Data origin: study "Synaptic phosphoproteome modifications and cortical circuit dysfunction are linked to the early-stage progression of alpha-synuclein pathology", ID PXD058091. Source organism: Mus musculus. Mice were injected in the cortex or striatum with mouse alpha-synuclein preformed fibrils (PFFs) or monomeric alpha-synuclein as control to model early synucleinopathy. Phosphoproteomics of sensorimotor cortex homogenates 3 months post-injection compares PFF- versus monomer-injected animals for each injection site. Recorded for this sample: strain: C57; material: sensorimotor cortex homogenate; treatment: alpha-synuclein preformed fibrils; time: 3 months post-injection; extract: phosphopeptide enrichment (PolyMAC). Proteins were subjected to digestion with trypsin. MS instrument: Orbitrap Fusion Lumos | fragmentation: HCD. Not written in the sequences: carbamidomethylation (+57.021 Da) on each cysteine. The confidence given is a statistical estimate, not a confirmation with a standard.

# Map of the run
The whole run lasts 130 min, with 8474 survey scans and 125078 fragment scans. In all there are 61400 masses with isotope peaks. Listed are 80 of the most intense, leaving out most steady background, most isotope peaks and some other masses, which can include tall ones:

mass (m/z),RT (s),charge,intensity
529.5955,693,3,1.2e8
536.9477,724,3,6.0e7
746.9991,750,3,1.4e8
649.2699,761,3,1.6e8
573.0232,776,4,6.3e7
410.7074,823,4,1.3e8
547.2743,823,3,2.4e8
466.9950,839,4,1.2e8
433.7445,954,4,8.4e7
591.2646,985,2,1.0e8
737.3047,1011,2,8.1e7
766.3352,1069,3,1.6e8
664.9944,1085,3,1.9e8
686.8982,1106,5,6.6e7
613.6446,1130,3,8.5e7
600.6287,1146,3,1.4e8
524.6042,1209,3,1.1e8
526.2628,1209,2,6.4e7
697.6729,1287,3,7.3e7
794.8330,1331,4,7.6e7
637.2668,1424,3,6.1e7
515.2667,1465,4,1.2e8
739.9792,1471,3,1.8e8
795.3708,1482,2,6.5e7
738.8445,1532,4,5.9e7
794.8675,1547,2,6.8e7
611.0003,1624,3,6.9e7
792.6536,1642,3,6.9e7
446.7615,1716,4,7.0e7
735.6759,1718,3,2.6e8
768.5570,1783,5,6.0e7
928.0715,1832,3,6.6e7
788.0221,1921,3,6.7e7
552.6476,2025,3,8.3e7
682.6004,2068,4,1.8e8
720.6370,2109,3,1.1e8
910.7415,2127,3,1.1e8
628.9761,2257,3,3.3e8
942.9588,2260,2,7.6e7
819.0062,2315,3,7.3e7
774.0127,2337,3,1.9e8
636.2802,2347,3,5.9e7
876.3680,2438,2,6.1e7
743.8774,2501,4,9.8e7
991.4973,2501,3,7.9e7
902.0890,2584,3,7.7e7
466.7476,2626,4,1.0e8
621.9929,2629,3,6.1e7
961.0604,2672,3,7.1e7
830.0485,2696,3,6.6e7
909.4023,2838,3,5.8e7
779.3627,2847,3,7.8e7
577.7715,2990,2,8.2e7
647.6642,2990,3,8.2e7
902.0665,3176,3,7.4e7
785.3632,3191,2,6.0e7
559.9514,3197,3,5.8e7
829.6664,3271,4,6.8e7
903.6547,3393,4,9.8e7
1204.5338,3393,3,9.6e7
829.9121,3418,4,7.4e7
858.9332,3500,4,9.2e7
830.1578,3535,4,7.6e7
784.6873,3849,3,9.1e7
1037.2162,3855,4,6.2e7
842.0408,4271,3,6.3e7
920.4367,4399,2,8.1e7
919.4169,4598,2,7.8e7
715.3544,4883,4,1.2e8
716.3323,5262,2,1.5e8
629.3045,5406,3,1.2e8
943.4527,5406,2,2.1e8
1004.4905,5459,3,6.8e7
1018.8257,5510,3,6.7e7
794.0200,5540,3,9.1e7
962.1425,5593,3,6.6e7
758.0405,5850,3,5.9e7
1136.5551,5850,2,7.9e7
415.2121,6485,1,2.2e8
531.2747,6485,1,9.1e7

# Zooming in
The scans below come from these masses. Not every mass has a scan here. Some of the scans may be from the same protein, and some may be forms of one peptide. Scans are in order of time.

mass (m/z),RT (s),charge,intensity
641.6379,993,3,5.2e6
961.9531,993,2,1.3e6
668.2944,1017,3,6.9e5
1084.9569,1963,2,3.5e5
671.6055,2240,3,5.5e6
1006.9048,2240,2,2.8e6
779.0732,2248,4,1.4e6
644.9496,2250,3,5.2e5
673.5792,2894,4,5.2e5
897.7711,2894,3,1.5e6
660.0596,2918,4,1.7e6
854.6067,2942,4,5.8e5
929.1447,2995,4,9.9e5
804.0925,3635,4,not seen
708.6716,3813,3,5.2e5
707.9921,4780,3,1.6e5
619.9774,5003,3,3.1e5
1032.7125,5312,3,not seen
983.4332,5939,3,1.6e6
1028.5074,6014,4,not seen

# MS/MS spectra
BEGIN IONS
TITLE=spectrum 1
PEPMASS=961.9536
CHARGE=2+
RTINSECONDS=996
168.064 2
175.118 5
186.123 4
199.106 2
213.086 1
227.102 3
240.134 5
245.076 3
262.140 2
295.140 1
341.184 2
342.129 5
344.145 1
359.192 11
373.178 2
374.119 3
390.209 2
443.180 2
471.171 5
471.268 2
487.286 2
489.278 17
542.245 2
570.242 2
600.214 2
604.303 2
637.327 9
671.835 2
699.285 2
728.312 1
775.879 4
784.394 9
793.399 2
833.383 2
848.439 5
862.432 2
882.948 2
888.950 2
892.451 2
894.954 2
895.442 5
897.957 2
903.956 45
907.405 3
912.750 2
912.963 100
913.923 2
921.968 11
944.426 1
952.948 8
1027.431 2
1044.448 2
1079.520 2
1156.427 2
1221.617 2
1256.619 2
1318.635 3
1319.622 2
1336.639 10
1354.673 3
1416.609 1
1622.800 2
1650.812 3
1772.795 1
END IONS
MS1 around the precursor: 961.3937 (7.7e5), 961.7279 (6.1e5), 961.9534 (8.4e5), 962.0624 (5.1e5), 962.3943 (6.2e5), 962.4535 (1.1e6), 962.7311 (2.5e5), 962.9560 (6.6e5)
Ranking:
* EKPAGS[Phospho]PIRSSEDVSQR, firm, 99%
From: MAP kinase-activating death domain protein (Madd, Q80U28)
Explained peaks: y1+ (175.118), y3+ (390.209), y4+ (489.278), y5+ (604.303), y8+ (907.405), y11++ (637.327), y15++ (833.383), y3-NH3+ (373.178), y4-H2O+ (471.268), y11-NH3+ (1256.619), y12-H3PO4++ (671.835), y15-H3PO4++ (784.394), y16-H3PO4++ (848.439), b2-H2O+ (240.134), b12-H3PO4+ (1221.617), b13-H3PO4+ (1336.639), b13-H2O+ (1416.609), b16-H3PO4+ (1650.812), parent-H3PO4++ (912.963), parent-H2O++ (952.948), internal ED (245.076), internal EDV (344.145)

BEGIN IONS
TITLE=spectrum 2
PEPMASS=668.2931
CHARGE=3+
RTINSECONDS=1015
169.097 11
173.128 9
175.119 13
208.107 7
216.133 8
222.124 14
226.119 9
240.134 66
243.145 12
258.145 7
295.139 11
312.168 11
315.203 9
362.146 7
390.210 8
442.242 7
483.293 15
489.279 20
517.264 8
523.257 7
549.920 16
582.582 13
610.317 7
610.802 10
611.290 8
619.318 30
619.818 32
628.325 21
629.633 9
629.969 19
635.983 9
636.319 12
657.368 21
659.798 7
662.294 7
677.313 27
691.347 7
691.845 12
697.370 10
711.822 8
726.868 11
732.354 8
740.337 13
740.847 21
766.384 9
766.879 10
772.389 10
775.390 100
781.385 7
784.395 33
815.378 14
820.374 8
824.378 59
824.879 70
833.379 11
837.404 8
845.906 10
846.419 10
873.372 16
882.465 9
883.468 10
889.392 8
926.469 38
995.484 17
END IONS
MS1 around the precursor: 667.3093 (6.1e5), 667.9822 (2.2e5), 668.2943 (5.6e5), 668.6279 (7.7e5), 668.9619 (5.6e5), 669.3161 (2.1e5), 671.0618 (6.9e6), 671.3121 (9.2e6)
Relative to scan 1, the neutral mass is about 79.96 Da heavier. Recurring here: that scan's y1+, y3+ and y4+. Shifted by that mass, divided by the ion's charge: scan 1's y11++ to 677.313, y15++ to 873.372.
Ranking:
* EKPAGS[Phospho]PIRS[Phospho]SEDVSQR, fair, 80%
* EKPAGS[Phospho]PIRSS[Phospho]EDVSQR, speculative, 20%
From: MAP kinase-activating death domain protein (Madd, Q80U28)
Explained peaks (best match): y1+ (175.119), y3+ (390.210), y4+ (489.279), y7+ (820.374), y11++ (677.313), y15++ (873.372), y15+++ (582.582), b2+ (258.145), y8-H3PO4+ (889.392), y9-H3PO4++ (523.257), y11-H3PO4++ (628.325), y12-H3PO4++ (711.822), y13-H3PO4++ (740.337), y15-H3PO4++ (824.378), b2-H2O+ (240.134), b3-H2O++ (169.097), parent-H2O+++ (662.294), internal PAG (226.119), y15-H3PO4++ M+1 (824.879)

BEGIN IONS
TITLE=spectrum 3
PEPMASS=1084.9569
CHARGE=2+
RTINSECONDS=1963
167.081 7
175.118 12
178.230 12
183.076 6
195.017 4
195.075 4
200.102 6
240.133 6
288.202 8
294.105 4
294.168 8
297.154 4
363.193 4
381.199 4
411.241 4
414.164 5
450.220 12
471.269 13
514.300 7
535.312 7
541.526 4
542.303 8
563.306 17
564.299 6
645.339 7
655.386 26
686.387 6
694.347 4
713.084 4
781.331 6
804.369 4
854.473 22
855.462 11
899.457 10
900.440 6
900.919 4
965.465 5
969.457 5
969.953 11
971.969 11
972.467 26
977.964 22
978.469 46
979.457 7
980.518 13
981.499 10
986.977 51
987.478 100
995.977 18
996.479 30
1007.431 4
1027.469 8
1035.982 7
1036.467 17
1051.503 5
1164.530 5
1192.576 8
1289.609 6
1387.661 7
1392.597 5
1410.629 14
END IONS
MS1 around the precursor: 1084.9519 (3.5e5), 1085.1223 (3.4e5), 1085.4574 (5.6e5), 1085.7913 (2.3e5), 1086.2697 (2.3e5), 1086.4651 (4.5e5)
Ranking:
* RHSS[Phospho]LPTES[Phospho]DEDIAPAQR, fair, 70%
* RHSS[Phospho]LPT[Phospho]ESDEDIAPAQR, speculative, 20%
* RHS[Phospho]SLPTES[Phospho]DEDIAPAQR, speculative, 5%
From: AP-3 complex subunit delta-1 (Ap3d1, O54774)
Explained peaks (best match): y1+ (175.118), y4+ (471.269), y5+ (542.303), y6+ (655.386), y8+ (899.457), b2+ (294.168), b3+ (381.199), y9-H2O+ (996.479), y13-H3PO4+ (1410.629), b3-H2O+ (363.193), b4-H3PO4+ (450.220), b5-H3PO4+ (563.306), internal APA (240.133), internal PAQ (297.154)

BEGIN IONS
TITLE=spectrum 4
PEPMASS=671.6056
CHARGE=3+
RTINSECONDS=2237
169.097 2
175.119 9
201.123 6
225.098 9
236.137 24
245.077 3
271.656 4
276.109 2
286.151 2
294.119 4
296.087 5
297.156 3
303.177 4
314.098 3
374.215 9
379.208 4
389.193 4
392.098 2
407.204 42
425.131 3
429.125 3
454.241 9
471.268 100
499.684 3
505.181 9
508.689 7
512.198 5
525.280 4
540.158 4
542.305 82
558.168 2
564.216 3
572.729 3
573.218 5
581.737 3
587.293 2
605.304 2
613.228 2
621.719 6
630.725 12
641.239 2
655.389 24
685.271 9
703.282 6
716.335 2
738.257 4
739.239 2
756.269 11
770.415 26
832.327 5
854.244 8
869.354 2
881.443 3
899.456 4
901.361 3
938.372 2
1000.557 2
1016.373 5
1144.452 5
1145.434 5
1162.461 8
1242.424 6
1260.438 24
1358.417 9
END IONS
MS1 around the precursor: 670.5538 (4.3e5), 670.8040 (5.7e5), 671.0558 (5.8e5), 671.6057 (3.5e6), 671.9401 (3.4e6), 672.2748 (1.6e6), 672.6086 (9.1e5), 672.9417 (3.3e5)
Ranking:
* HSS[Phospho]LPTES[Phospho]DEDIAPAQR, good, 95%
From: AP-3 complex subunit delta-1 (Ap3d1, O54774)
Explained peaks: y1+ (175.119), y2+ (303.177), y3+ (374.215), y4+ (471.268), y4++ (236.137), y5+ (542.305), y5++ (271.656), y6+ (655.389), y7+ (770.415), y8+ (899.456), y16++ (938.372), b2+ (225.098), b3+ (392.098), b4+ (505.181), b6+ (703.282), b7+ (832.327), b11+ (1358.417), y2-NH3+ (286.151), y4-NH3+ (454.241), y5-NH3+ (525.280), y8-H2O+ (881.443), b3-H3PO4+ (294.119), b4-H3PO4+ (407.204), b6-H3PO4+ (605.304), b6-H2O+ (685.271), b9-H3PO4+ (1016.373), b9-H3PO4++ (508.689), b11-H3PO4+ (1260.438), b11-H3PO4++ (630.725), internal AP (169.097), internal DE (245.077), internal PAQ (297.156)

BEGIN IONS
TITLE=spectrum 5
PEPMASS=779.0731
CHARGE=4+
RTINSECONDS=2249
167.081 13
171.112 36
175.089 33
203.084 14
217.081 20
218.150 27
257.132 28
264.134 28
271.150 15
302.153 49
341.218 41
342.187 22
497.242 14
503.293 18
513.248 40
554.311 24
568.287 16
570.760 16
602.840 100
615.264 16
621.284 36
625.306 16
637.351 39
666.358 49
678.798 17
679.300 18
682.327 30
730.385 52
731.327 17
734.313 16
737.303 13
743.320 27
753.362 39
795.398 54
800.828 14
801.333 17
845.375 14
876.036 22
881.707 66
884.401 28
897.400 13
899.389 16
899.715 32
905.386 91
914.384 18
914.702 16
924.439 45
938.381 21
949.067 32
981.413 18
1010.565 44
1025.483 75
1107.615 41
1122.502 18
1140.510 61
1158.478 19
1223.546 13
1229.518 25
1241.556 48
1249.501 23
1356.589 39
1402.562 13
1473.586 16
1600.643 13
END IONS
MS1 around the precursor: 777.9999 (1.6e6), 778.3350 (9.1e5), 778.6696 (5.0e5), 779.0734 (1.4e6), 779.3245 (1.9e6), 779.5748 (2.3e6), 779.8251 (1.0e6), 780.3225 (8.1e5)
Ranking:
* GLMAGGRPEGQYS[Phospho]EDEDTDTEEYREAK, fair, 80%
* GLMAGGRPEGQY[Phospho]SEDEDTDTEEYREAK, speculative, 15%
From: Chaperone Ric-8A (Ric8a, Q3TIR3)
Explained peaks (best match): y2+ (218.150), y4+ (503.293), y5+ (666.358), y6+ (795.398), y7+ (924.439), y8+ (1025.483), y8++ (513.248), y9+ (1140.510), y9++ (570.760), y10+ (1241.556), y10++ (621.284), y11+ (1356.589), y11++ (678.798), y12++ (743.320), y13+ (1600.643), y13++ (800.828), b2+ (171.112), b3+ (302.153), y9-H2O+ (1122.502), y10-H2O+ (1223.546), y12-H2O++ (734.313), internal MA-CO (175.089), internal MA (203.084), internal DT (217.081), internal GGR (271.150), internal AGGR (342.187), y11++ M+1 (679.300), y13++ M+1 (801.333)

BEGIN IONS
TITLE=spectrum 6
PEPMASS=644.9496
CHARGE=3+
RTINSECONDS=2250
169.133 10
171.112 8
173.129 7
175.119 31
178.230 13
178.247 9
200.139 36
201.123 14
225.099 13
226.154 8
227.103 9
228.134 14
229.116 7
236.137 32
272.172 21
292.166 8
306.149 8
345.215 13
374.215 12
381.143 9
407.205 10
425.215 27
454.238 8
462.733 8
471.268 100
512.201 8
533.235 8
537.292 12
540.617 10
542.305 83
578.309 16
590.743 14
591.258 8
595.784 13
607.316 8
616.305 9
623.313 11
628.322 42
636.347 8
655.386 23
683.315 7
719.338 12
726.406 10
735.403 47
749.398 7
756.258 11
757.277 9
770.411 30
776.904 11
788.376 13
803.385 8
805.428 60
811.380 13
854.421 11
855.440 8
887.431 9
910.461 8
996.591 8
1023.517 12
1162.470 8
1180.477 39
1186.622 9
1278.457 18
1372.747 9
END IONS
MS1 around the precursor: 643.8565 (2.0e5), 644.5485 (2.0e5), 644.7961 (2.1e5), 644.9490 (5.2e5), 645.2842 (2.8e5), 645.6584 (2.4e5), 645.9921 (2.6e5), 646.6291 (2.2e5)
Compared with scan 4, this peptide measures about 79.97 Da lighter. Shared peaks include that scan's b2+, y1+, y3+, y4+, y4++, y5+, y6+ and y7+. Shifted by that mass: scan 4's b4+ to 425.215, b6+ to 623.313, b11+ to 1278.457.
Ranking:
* HSSLPTES[Phospho]DEDIAPAQR, good, 95%
From: AP-3 complex subunit delta-1 (Ap3d1, O54774)
Explained peaks: y1+ (175.119), y3+ (374.215), y4+ (471.268), y4++ (236.137), y5+ (542.305), y6+ (655.386), y7+ (770.411), b2+ (225.099), b4+ (425.215), b6+ (623.313), b11+ (1278.457), y4-NH3+ (454.238), b4-H2O+ (407.205), b11-H3PO4+ (1180.477), b11-H3PO4++ (590.743), internal SL-CO (173.129), internal SL (201.123), internal DI (229.116)

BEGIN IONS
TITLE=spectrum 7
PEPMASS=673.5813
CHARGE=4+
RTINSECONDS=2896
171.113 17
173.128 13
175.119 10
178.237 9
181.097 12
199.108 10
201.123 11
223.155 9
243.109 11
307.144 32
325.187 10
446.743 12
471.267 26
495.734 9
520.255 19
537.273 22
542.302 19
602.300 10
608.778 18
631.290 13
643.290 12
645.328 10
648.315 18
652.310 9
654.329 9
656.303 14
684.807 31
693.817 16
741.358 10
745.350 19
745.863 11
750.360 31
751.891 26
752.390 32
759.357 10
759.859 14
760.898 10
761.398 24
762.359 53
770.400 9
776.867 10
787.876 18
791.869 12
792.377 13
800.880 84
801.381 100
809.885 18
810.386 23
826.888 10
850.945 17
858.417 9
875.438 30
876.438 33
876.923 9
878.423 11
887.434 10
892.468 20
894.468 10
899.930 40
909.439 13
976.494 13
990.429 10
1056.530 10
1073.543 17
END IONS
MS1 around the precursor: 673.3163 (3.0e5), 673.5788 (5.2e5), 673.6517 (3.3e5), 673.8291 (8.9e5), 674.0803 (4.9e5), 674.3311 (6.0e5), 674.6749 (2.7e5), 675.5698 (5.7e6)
Ranking:
* GGPALDRRS[Phospho]PESTLTPTLNQNVCK, good, 90%
From: Ras association domain-containing protein 5 (Rassf5, Q5EBH1)
Explained peaks: y2+ (307.144), y4+ (520.255), y5+ (648.315), y6+ (762.359), y7+ (875.438), y8+ (976.494), y9+ (1073.543), y9++ (537.273), b9++ (495.734), b11++ (608.778), b14++ (759.357), b15++ (809.885), b16++ (858.417), y5-NH3+ (631.290), y9-NH3+ (1056.530), b9-H3PO4+ (892.468), b9-H3PO4++ (446.743), b12-H2O++ (643.290), b13-H2O++ (693.817), b14-H2O++ (750.360), b15-H3PO4++ (760.898), b15-H2O++ (800.880), b15-NH3++ (801.381), b17-H2O++ (899.930), internal TP-CO (171.113), internal TP-H2O (181.097), internal TP (199.108), internal NQ (243.109), b14++ M+1 (759.859), b15++ M+1 (810.386), y7+ M+1 (876.438)

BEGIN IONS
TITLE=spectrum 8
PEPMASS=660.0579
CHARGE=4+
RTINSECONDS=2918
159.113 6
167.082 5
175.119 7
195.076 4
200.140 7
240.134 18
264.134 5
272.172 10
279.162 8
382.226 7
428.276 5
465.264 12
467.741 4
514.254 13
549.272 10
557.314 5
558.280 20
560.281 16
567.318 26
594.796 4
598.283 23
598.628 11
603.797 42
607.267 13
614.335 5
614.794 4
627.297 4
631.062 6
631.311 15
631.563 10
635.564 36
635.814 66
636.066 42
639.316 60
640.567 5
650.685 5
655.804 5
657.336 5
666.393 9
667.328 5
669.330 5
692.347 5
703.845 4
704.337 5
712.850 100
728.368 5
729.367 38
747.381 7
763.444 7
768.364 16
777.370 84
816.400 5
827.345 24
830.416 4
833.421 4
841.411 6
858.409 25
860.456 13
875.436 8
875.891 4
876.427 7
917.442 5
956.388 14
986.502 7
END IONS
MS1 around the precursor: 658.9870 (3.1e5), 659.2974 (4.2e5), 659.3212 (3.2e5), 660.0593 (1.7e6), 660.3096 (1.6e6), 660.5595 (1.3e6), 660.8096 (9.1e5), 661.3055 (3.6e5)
Ranking:
* LQRS[Phospho]FDEKEFASGQTFEERPR, firm, 99%
From: Leucine zipper putative tumor suppressor 1 (Lzts1, P60853)
Explained peaks: y1+ (175.119), y2+ (272.172), y3+ (428.276), y4+ (557.314), y4++ (279.162), y6+ (833.421), y7++ (467.741), y9++ (560.281), y10++ (603.797), y11++ (639.316), y12++ (712.850), y13++ (777.370), y14++ (841.411), b6+ (827.345), b7+ (956.388), b9++ (607.267), y5-NH3+ (669.330), y6-NH3+ (816.400), y7-NH3+ (917.442), y10-H2O++ (594.796), y12-H2O++ (703.845), y12-NH3++ (704.337), y13-H2O++ (768.364), b5-H3PO4+ (614.335), b6-H3PO4+ (729.367), b7-H3PO4+ (858.409), b8-H3PO4+ (986.502), b9-H3PO4++ (558.280), b11-H3PO4++ (667.328), parent-H3PO4++++ (635.564), parent-NH3++++ (655.804), parent-H3PO4++++ M+1 (635.814), parent-H3PO4++++ M+2 (636.066)

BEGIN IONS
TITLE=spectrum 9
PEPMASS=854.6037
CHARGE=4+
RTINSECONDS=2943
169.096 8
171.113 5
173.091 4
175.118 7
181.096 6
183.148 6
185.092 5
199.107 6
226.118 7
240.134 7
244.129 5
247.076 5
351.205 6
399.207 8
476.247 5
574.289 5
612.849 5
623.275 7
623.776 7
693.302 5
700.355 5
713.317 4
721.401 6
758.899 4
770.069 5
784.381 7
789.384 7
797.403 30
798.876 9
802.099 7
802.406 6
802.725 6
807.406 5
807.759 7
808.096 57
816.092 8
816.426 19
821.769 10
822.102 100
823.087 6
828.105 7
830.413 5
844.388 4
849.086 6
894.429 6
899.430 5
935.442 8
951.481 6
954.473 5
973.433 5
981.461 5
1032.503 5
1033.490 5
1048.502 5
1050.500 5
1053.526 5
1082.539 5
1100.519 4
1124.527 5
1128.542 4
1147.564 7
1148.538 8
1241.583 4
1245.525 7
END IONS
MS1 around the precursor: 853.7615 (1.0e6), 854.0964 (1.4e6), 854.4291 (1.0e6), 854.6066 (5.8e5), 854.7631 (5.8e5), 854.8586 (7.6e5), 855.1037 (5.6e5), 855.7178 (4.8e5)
Ranking:
* MDNEDKQETQSPTMSPLAS[Phospho]PPSS[Phospho]PPHYQR, tentative, 60%
* MDNEDKQETQSPTMSPLAS[Phospho]PPS[Phospho]SPPHYQR, speculative, 15%
From: RalBP1-associated Eps domain-containing protein 2 (Reps2, Q80XA6), if the peptide is right
Explained peaks (best match): y1+ (175.118), y5+ (700.355), y6+ (797.403), y6++ (399.207), y10+ (1245.525), y10++ (623.275), b2+ (247.076), y9-H3PO4+ (1050.500), y10-H3PO4+ (1147.564), y10-H3PO4++ (574.289), y12-H3PO4++ (693.302), y10++ M+1 (623.776)

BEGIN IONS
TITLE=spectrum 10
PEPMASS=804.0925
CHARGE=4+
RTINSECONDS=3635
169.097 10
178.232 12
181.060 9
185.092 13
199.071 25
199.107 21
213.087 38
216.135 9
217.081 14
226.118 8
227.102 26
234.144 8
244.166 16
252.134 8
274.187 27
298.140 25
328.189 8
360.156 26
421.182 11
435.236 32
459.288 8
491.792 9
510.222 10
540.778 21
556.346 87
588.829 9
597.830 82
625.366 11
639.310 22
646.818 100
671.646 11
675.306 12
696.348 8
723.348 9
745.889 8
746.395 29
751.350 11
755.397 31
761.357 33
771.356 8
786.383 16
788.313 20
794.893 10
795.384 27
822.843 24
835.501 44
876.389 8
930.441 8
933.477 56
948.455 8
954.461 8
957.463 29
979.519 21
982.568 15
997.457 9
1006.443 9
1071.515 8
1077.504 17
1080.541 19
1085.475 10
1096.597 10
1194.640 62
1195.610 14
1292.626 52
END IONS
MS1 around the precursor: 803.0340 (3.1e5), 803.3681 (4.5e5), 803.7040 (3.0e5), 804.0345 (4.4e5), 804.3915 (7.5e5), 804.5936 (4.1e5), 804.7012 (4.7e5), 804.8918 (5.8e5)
Ranking:
* VDIITEEM[Oxidation]PENALPS[Phospho]DEDDKDPNDPYR, tentative, 60%
From: AP-3 complex subunit delta-1 (Ap3d1, O54774), if the peptide is right
Explained peaks: y3+ (435.236), y6+ (761.357), y7+ (876.389), b3+ (328.189), y14-H3PO4++ (822.843)

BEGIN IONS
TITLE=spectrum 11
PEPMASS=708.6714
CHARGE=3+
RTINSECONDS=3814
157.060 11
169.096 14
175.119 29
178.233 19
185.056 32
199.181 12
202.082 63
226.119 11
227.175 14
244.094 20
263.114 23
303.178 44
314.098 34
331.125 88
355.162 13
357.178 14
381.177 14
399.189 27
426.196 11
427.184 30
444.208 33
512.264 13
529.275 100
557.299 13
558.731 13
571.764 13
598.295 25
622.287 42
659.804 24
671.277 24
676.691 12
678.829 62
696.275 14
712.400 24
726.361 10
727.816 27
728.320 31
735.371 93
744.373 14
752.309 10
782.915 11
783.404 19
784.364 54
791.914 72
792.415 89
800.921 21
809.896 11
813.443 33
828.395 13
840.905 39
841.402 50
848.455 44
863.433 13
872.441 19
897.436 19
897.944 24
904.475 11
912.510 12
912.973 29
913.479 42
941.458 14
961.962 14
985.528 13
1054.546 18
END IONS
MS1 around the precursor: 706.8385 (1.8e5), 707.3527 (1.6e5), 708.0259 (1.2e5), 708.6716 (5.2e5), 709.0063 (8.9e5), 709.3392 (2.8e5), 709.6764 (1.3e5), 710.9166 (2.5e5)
Ranking:
* SNELLLLTSREGDS[Phospho]PEQR, firm, 99%
From: Mitochondrial protein C2orf69 homolog (Q9D9H8)
Explained peaks: y1+ (175.119), y2+ (303.178), y4+ (529.275), y5+ (696.275), y11++ (671.277), y12++ (727.816), y13++ (784.364), y14++ (840.905), y15++ (897.436), y16++ (961.962), b2+ (202.082), b3+ (331.125), b4+ (444.208), b5+ (557.299), y5-H3PO4+ (598.295), y10-H3PO4++ (571.764), y11-H3PO4++ (622.287), y12-H3PO4++ (678.829), y13-H3PO4++ (735.371), y14-H3PO4++ (791.914), y15-H3PO4++ (848.455), y16-H3PO4++ (912.973), b2-NH3+ (185.056), b3-NH3+ (314.098), b4-H2O+ (426.196), b4-NH3+ (427.184), internal LL-CO (199.181), internal LL (227.175), internal NE (244.094), internal PEQ (355.162), internal NEL (357.178), y12++ M+1 (728.320), y14-H3PO4++ M+1 (792.415), y14++ M+1 (841.402), y15++ M+1 (897.944), y16-H3PO4++ M+1 (913.479)

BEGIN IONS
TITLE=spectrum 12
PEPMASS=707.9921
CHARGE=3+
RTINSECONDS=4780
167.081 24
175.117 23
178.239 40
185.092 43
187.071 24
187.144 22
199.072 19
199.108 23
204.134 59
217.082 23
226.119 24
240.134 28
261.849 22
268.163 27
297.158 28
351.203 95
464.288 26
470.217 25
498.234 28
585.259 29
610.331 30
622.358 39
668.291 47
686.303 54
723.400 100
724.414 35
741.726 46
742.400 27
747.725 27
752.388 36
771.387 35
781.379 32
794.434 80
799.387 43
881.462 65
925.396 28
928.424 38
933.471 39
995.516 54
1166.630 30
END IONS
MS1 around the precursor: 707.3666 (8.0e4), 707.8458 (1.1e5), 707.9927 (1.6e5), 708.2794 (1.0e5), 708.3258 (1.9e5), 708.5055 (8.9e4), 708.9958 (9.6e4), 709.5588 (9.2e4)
Ranking:
* ATLS[Phospho]DSEIETNSATSAIFGK, tentative, 60%
* AT[Phospho]LSDSEIETNSATSAIFGK, speculative, 25%
* ATLSDS[Phospho]EIETNSATSAIFGK, speculative, 15%
From: MAP kinase-activating death domain protein (Madd, Q80U28)
Explained peaks (best match): y2+ (204.134), y3+ (351.203), y4+ (464.288), y5++ (268.163), y6+ (622.358), y7+ (723.400), y8+ (794.434), y9+ (881.462), y10+ (995.516), b5-H3PO4+ (470.217), b7-H3PO4+ (686.303), b8-H3PO4+ (799.387), b9-H3PO4+ (928.424), internal SE-H2O (199.072), internal SE (217.082)

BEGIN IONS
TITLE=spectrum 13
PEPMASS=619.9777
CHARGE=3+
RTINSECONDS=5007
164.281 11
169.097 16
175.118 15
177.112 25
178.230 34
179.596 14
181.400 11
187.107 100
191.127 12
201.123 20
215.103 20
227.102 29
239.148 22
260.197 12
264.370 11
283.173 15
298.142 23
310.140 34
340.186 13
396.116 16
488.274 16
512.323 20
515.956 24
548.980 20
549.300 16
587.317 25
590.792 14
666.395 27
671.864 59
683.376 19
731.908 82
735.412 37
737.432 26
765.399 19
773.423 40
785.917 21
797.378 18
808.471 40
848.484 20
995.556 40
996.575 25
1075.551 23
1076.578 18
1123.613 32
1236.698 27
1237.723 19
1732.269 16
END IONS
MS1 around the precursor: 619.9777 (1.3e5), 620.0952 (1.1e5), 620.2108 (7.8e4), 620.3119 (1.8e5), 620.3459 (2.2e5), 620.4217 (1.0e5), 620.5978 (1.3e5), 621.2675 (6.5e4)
Ranking:
* DVT[Phospho]PEIQFLSRPTFK, firm, 99%
From: Cadherin-7 (Cdh7, Q8BM92)
Explained peaks: y6+ (735.412), y7+ (848.484), y8+ (995.556), y9+ (1123.613), y10+ (1236.698), y11++ (683.376), y12++ (731.908), y12+++ (488.274), b2+ (215.103), b3+ (396.116), y13-H3PO4++ (773.423), b3-H3PO4+ (298.142), a2+ (187.107), parent-H3PO4+++ (587.317), internal LS (201.123), internal PE (227.102), internal PEI (340.186)

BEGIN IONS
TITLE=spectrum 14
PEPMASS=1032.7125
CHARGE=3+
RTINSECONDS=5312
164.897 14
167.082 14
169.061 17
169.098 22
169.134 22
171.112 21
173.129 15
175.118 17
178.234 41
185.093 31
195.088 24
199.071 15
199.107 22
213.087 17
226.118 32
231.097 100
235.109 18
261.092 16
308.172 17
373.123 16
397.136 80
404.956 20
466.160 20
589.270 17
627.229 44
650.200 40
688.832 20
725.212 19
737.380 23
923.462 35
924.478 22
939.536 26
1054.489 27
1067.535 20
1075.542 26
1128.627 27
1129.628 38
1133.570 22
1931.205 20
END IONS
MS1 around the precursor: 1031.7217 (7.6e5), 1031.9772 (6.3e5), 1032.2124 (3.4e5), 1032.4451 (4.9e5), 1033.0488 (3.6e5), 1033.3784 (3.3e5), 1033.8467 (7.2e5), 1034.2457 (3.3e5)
Ranking:
* GHLTSLQDAMCETMEGQLS[Phospho]SDPDS[Phospho]DPD, tentative, 50%
* GHLTSLQDAMCETMEGQLSS[Phospho]DPDS[Phospho]DPD, speculative, 20%
* GHLTSLQDAMCET[Phospho]MEGQLSSDPDS[Phospho]DPD, speculative, 20%
From: Chaperone Ric-8A (Ric8a, Q3TIR3)
Explained peaks (best match): y2+ (231.097), y6+ (725.212), b2+ (195.088), b3+ (308.172), b7+ (737.380), b9+ (923.462), b10+ (1054.489), y2-H2O+ (213.087), y6-H3PO4+ (627.229)

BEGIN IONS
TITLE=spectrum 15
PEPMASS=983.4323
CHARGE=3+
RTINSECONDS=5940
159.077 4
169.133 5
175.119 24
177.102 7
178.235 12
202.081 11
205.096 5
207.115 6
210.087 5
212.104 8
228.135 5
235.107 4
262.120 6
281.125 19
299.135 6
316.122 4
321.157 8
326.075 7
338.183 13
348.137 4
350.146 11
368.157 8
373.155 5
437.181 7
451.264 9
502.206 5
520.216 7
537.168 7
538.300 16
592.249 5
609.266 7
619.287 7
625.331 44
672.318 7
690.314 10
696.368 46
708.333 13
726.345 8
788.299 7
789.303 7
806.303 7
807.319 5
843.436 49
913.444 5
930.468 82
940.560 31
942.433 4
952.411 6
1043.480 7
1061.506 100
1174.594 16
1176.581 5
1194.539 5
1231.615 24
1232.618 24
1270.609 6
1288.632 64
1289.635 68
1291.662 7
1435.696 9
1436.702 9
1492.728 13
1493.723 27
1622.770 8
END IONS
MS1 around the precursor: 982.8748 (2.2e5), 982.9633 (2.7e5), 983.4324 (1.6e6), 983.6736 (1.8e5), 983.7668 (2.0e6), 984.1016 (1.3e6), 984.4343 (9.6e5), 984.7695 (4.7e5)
Ranking:
* ASS[Phospho]PNSTVSNNSTEGFGGIMSFASSLYR, good, 90%
From: MAP kinase-activating death domain protein (Madd, Q80U28)
Explained peaks: y1+ (175.119), y2+ (338.183), y3+ (451.264), y4+ (538.300), y5+ (625.331), y6+ (696.368), y7+ (843.436), y8+ (930.468), y9+ (1061.506), y10+ (1174.594), y11+ (1231.615), y12+ (1288.632), y13+ (1435.696), y14+ (1492.728), b2+ (159.077), b3+ (326.075), b5+ (537.168), y2-NH3+ (321.157), y8-NH3+ (913.444), b8-H3PO4+ (726.345), b8-H2O+ (806.303), internal GF-CO (177.102), internal NS (202.081), internal GF (205.096), internal SF-CO (207.115), internal PN (212.104), internal GGI (228.135), internal SF (235.107), internal GFG (262.120), internal PNS-H2O (281.125), internal PNS (299.135), internal SNN (316.122), y11+ M+1 (1232.618), y12+ M+1 (1289.635), y13+ M+1 (1436.702)

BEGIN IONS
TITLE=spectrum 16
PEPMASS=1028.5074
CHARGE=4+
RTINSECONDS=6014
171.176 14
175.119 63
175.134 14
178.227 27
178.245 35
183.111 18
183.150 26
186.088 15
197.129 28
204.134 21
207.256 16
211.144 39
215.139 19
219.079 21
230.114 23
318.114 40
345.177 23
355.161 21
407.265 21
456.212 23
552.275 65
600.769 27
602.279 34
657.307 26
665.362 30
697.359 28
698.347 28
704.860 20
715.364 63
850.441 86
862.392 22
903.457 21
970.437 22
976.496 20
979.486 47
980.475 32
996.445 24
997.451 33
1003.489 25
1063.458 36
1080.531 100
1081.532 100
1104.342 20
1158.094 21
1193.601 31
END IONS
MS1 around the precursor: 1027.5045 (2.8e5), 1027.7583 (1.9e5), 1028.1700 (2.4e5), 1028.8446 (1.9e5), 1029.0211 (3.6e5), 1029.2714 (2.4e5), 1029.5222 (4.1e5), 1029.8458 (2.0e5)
Ranking: no reliable match

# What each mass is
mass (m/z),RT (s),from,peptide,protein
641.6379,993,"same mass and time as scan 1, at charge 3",EKPAGS[Phospho]PIRSSEDVSQR,Madd
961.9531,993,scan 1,EKPAGS[Phospho]PIRSSEDVSQR,Madd
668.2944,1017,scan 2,EKPAGS[Phospho]PIRS[Phospho]SEDVSQR (site uncertain),Madd
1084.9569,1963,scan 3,RHSS[Phospho]LPTES[Phospho]DEDIAPAQR (site uncertain),Ap3d1
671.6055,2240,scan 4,HSS[Phospho]LPTES[Phospho]DEDIAPAQR,Ap3d1
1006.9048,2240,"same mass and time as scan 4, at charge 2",HSS[Phospho]LPTES[Phospho]DEDIAPAQR,Ap3d1
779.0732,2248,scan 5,GLMAGGRPEGQYS[Phospho]EDEDTDTEEYREAK (site uncertain),Ric8a
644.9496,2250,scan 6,HSSLPTES[Phospho]DEDIAPAQR,Ap3d1
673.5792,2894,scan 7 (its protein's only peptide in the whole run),GGPALDRRS[Phospho]PESTLTPTLNQNVCK,Rassf5 (rests on one peptide)
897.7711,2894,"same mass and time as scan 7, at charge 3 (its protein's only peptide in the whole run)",GGPALDRRS[Phospho]PESTLTPTLNQNVCK,Rassf5 (rests on one peptide)
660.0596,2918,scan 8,LQRS[Phospho]FDEKEFASGQTFEERPR,Lzts1
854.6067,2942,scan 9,MDNEDKQETQSPTMSPLAS[Phospho]PPSS[Phospho]PPHYQR (uncertain),"Reps2, if the peptide is right"
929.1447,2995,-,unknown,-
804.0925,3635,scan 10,VDIITEEM[Oxidation]PENALPS[Phospho]DEDDKDPNDPYR (uncertain),"Ap3d1, if the peptide is right"
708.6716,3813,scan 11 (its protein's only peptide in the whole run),SNELLLLTSREGDS[Phospho]PEQR,Mitochondrial protein C2orf69 homolog (Q9D9H8) (rests on one peptide)
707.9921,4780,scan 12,ATLS[Phospho]DSEIETNSATSAIFGK (site uncertain),Madd
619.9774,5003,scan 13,DVT[Phospho]PEIQFLSRPTFK,Cdh7
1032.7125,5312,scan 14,GHLTSLQDAMCETMEGQLS[Phospho]SDPDS[Phospho]DPD (site uncertain),Ric8a
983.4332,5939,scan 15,ASS[Phospho]PNSTVSNNSTEGFGGIMSFASSLYR,Madd
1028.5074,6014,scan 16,unknown,-

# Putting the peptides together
- Scans 1, 2, 12 and 15: 3 peptides of MAP kinase-activating death domain protein (Madd, Q80U28). These scans cover residues 827-854, 1234-1253 and 1261-1277 of its 1577 residues.
- Scans 3, 4 and 6: 2 peptides of AP-3 complex subunit delta-1 (Ap3d1, O54774). These scans cover residues 752-769 of its 1199 residues. Scan 10 may belong here too.
- Scans 5 and 14: 2 peptides of Chaperone Ric-8A (Ric8a, Q3TIR3). These scans cover residues 423-449 and 504-530 of its 530 residues.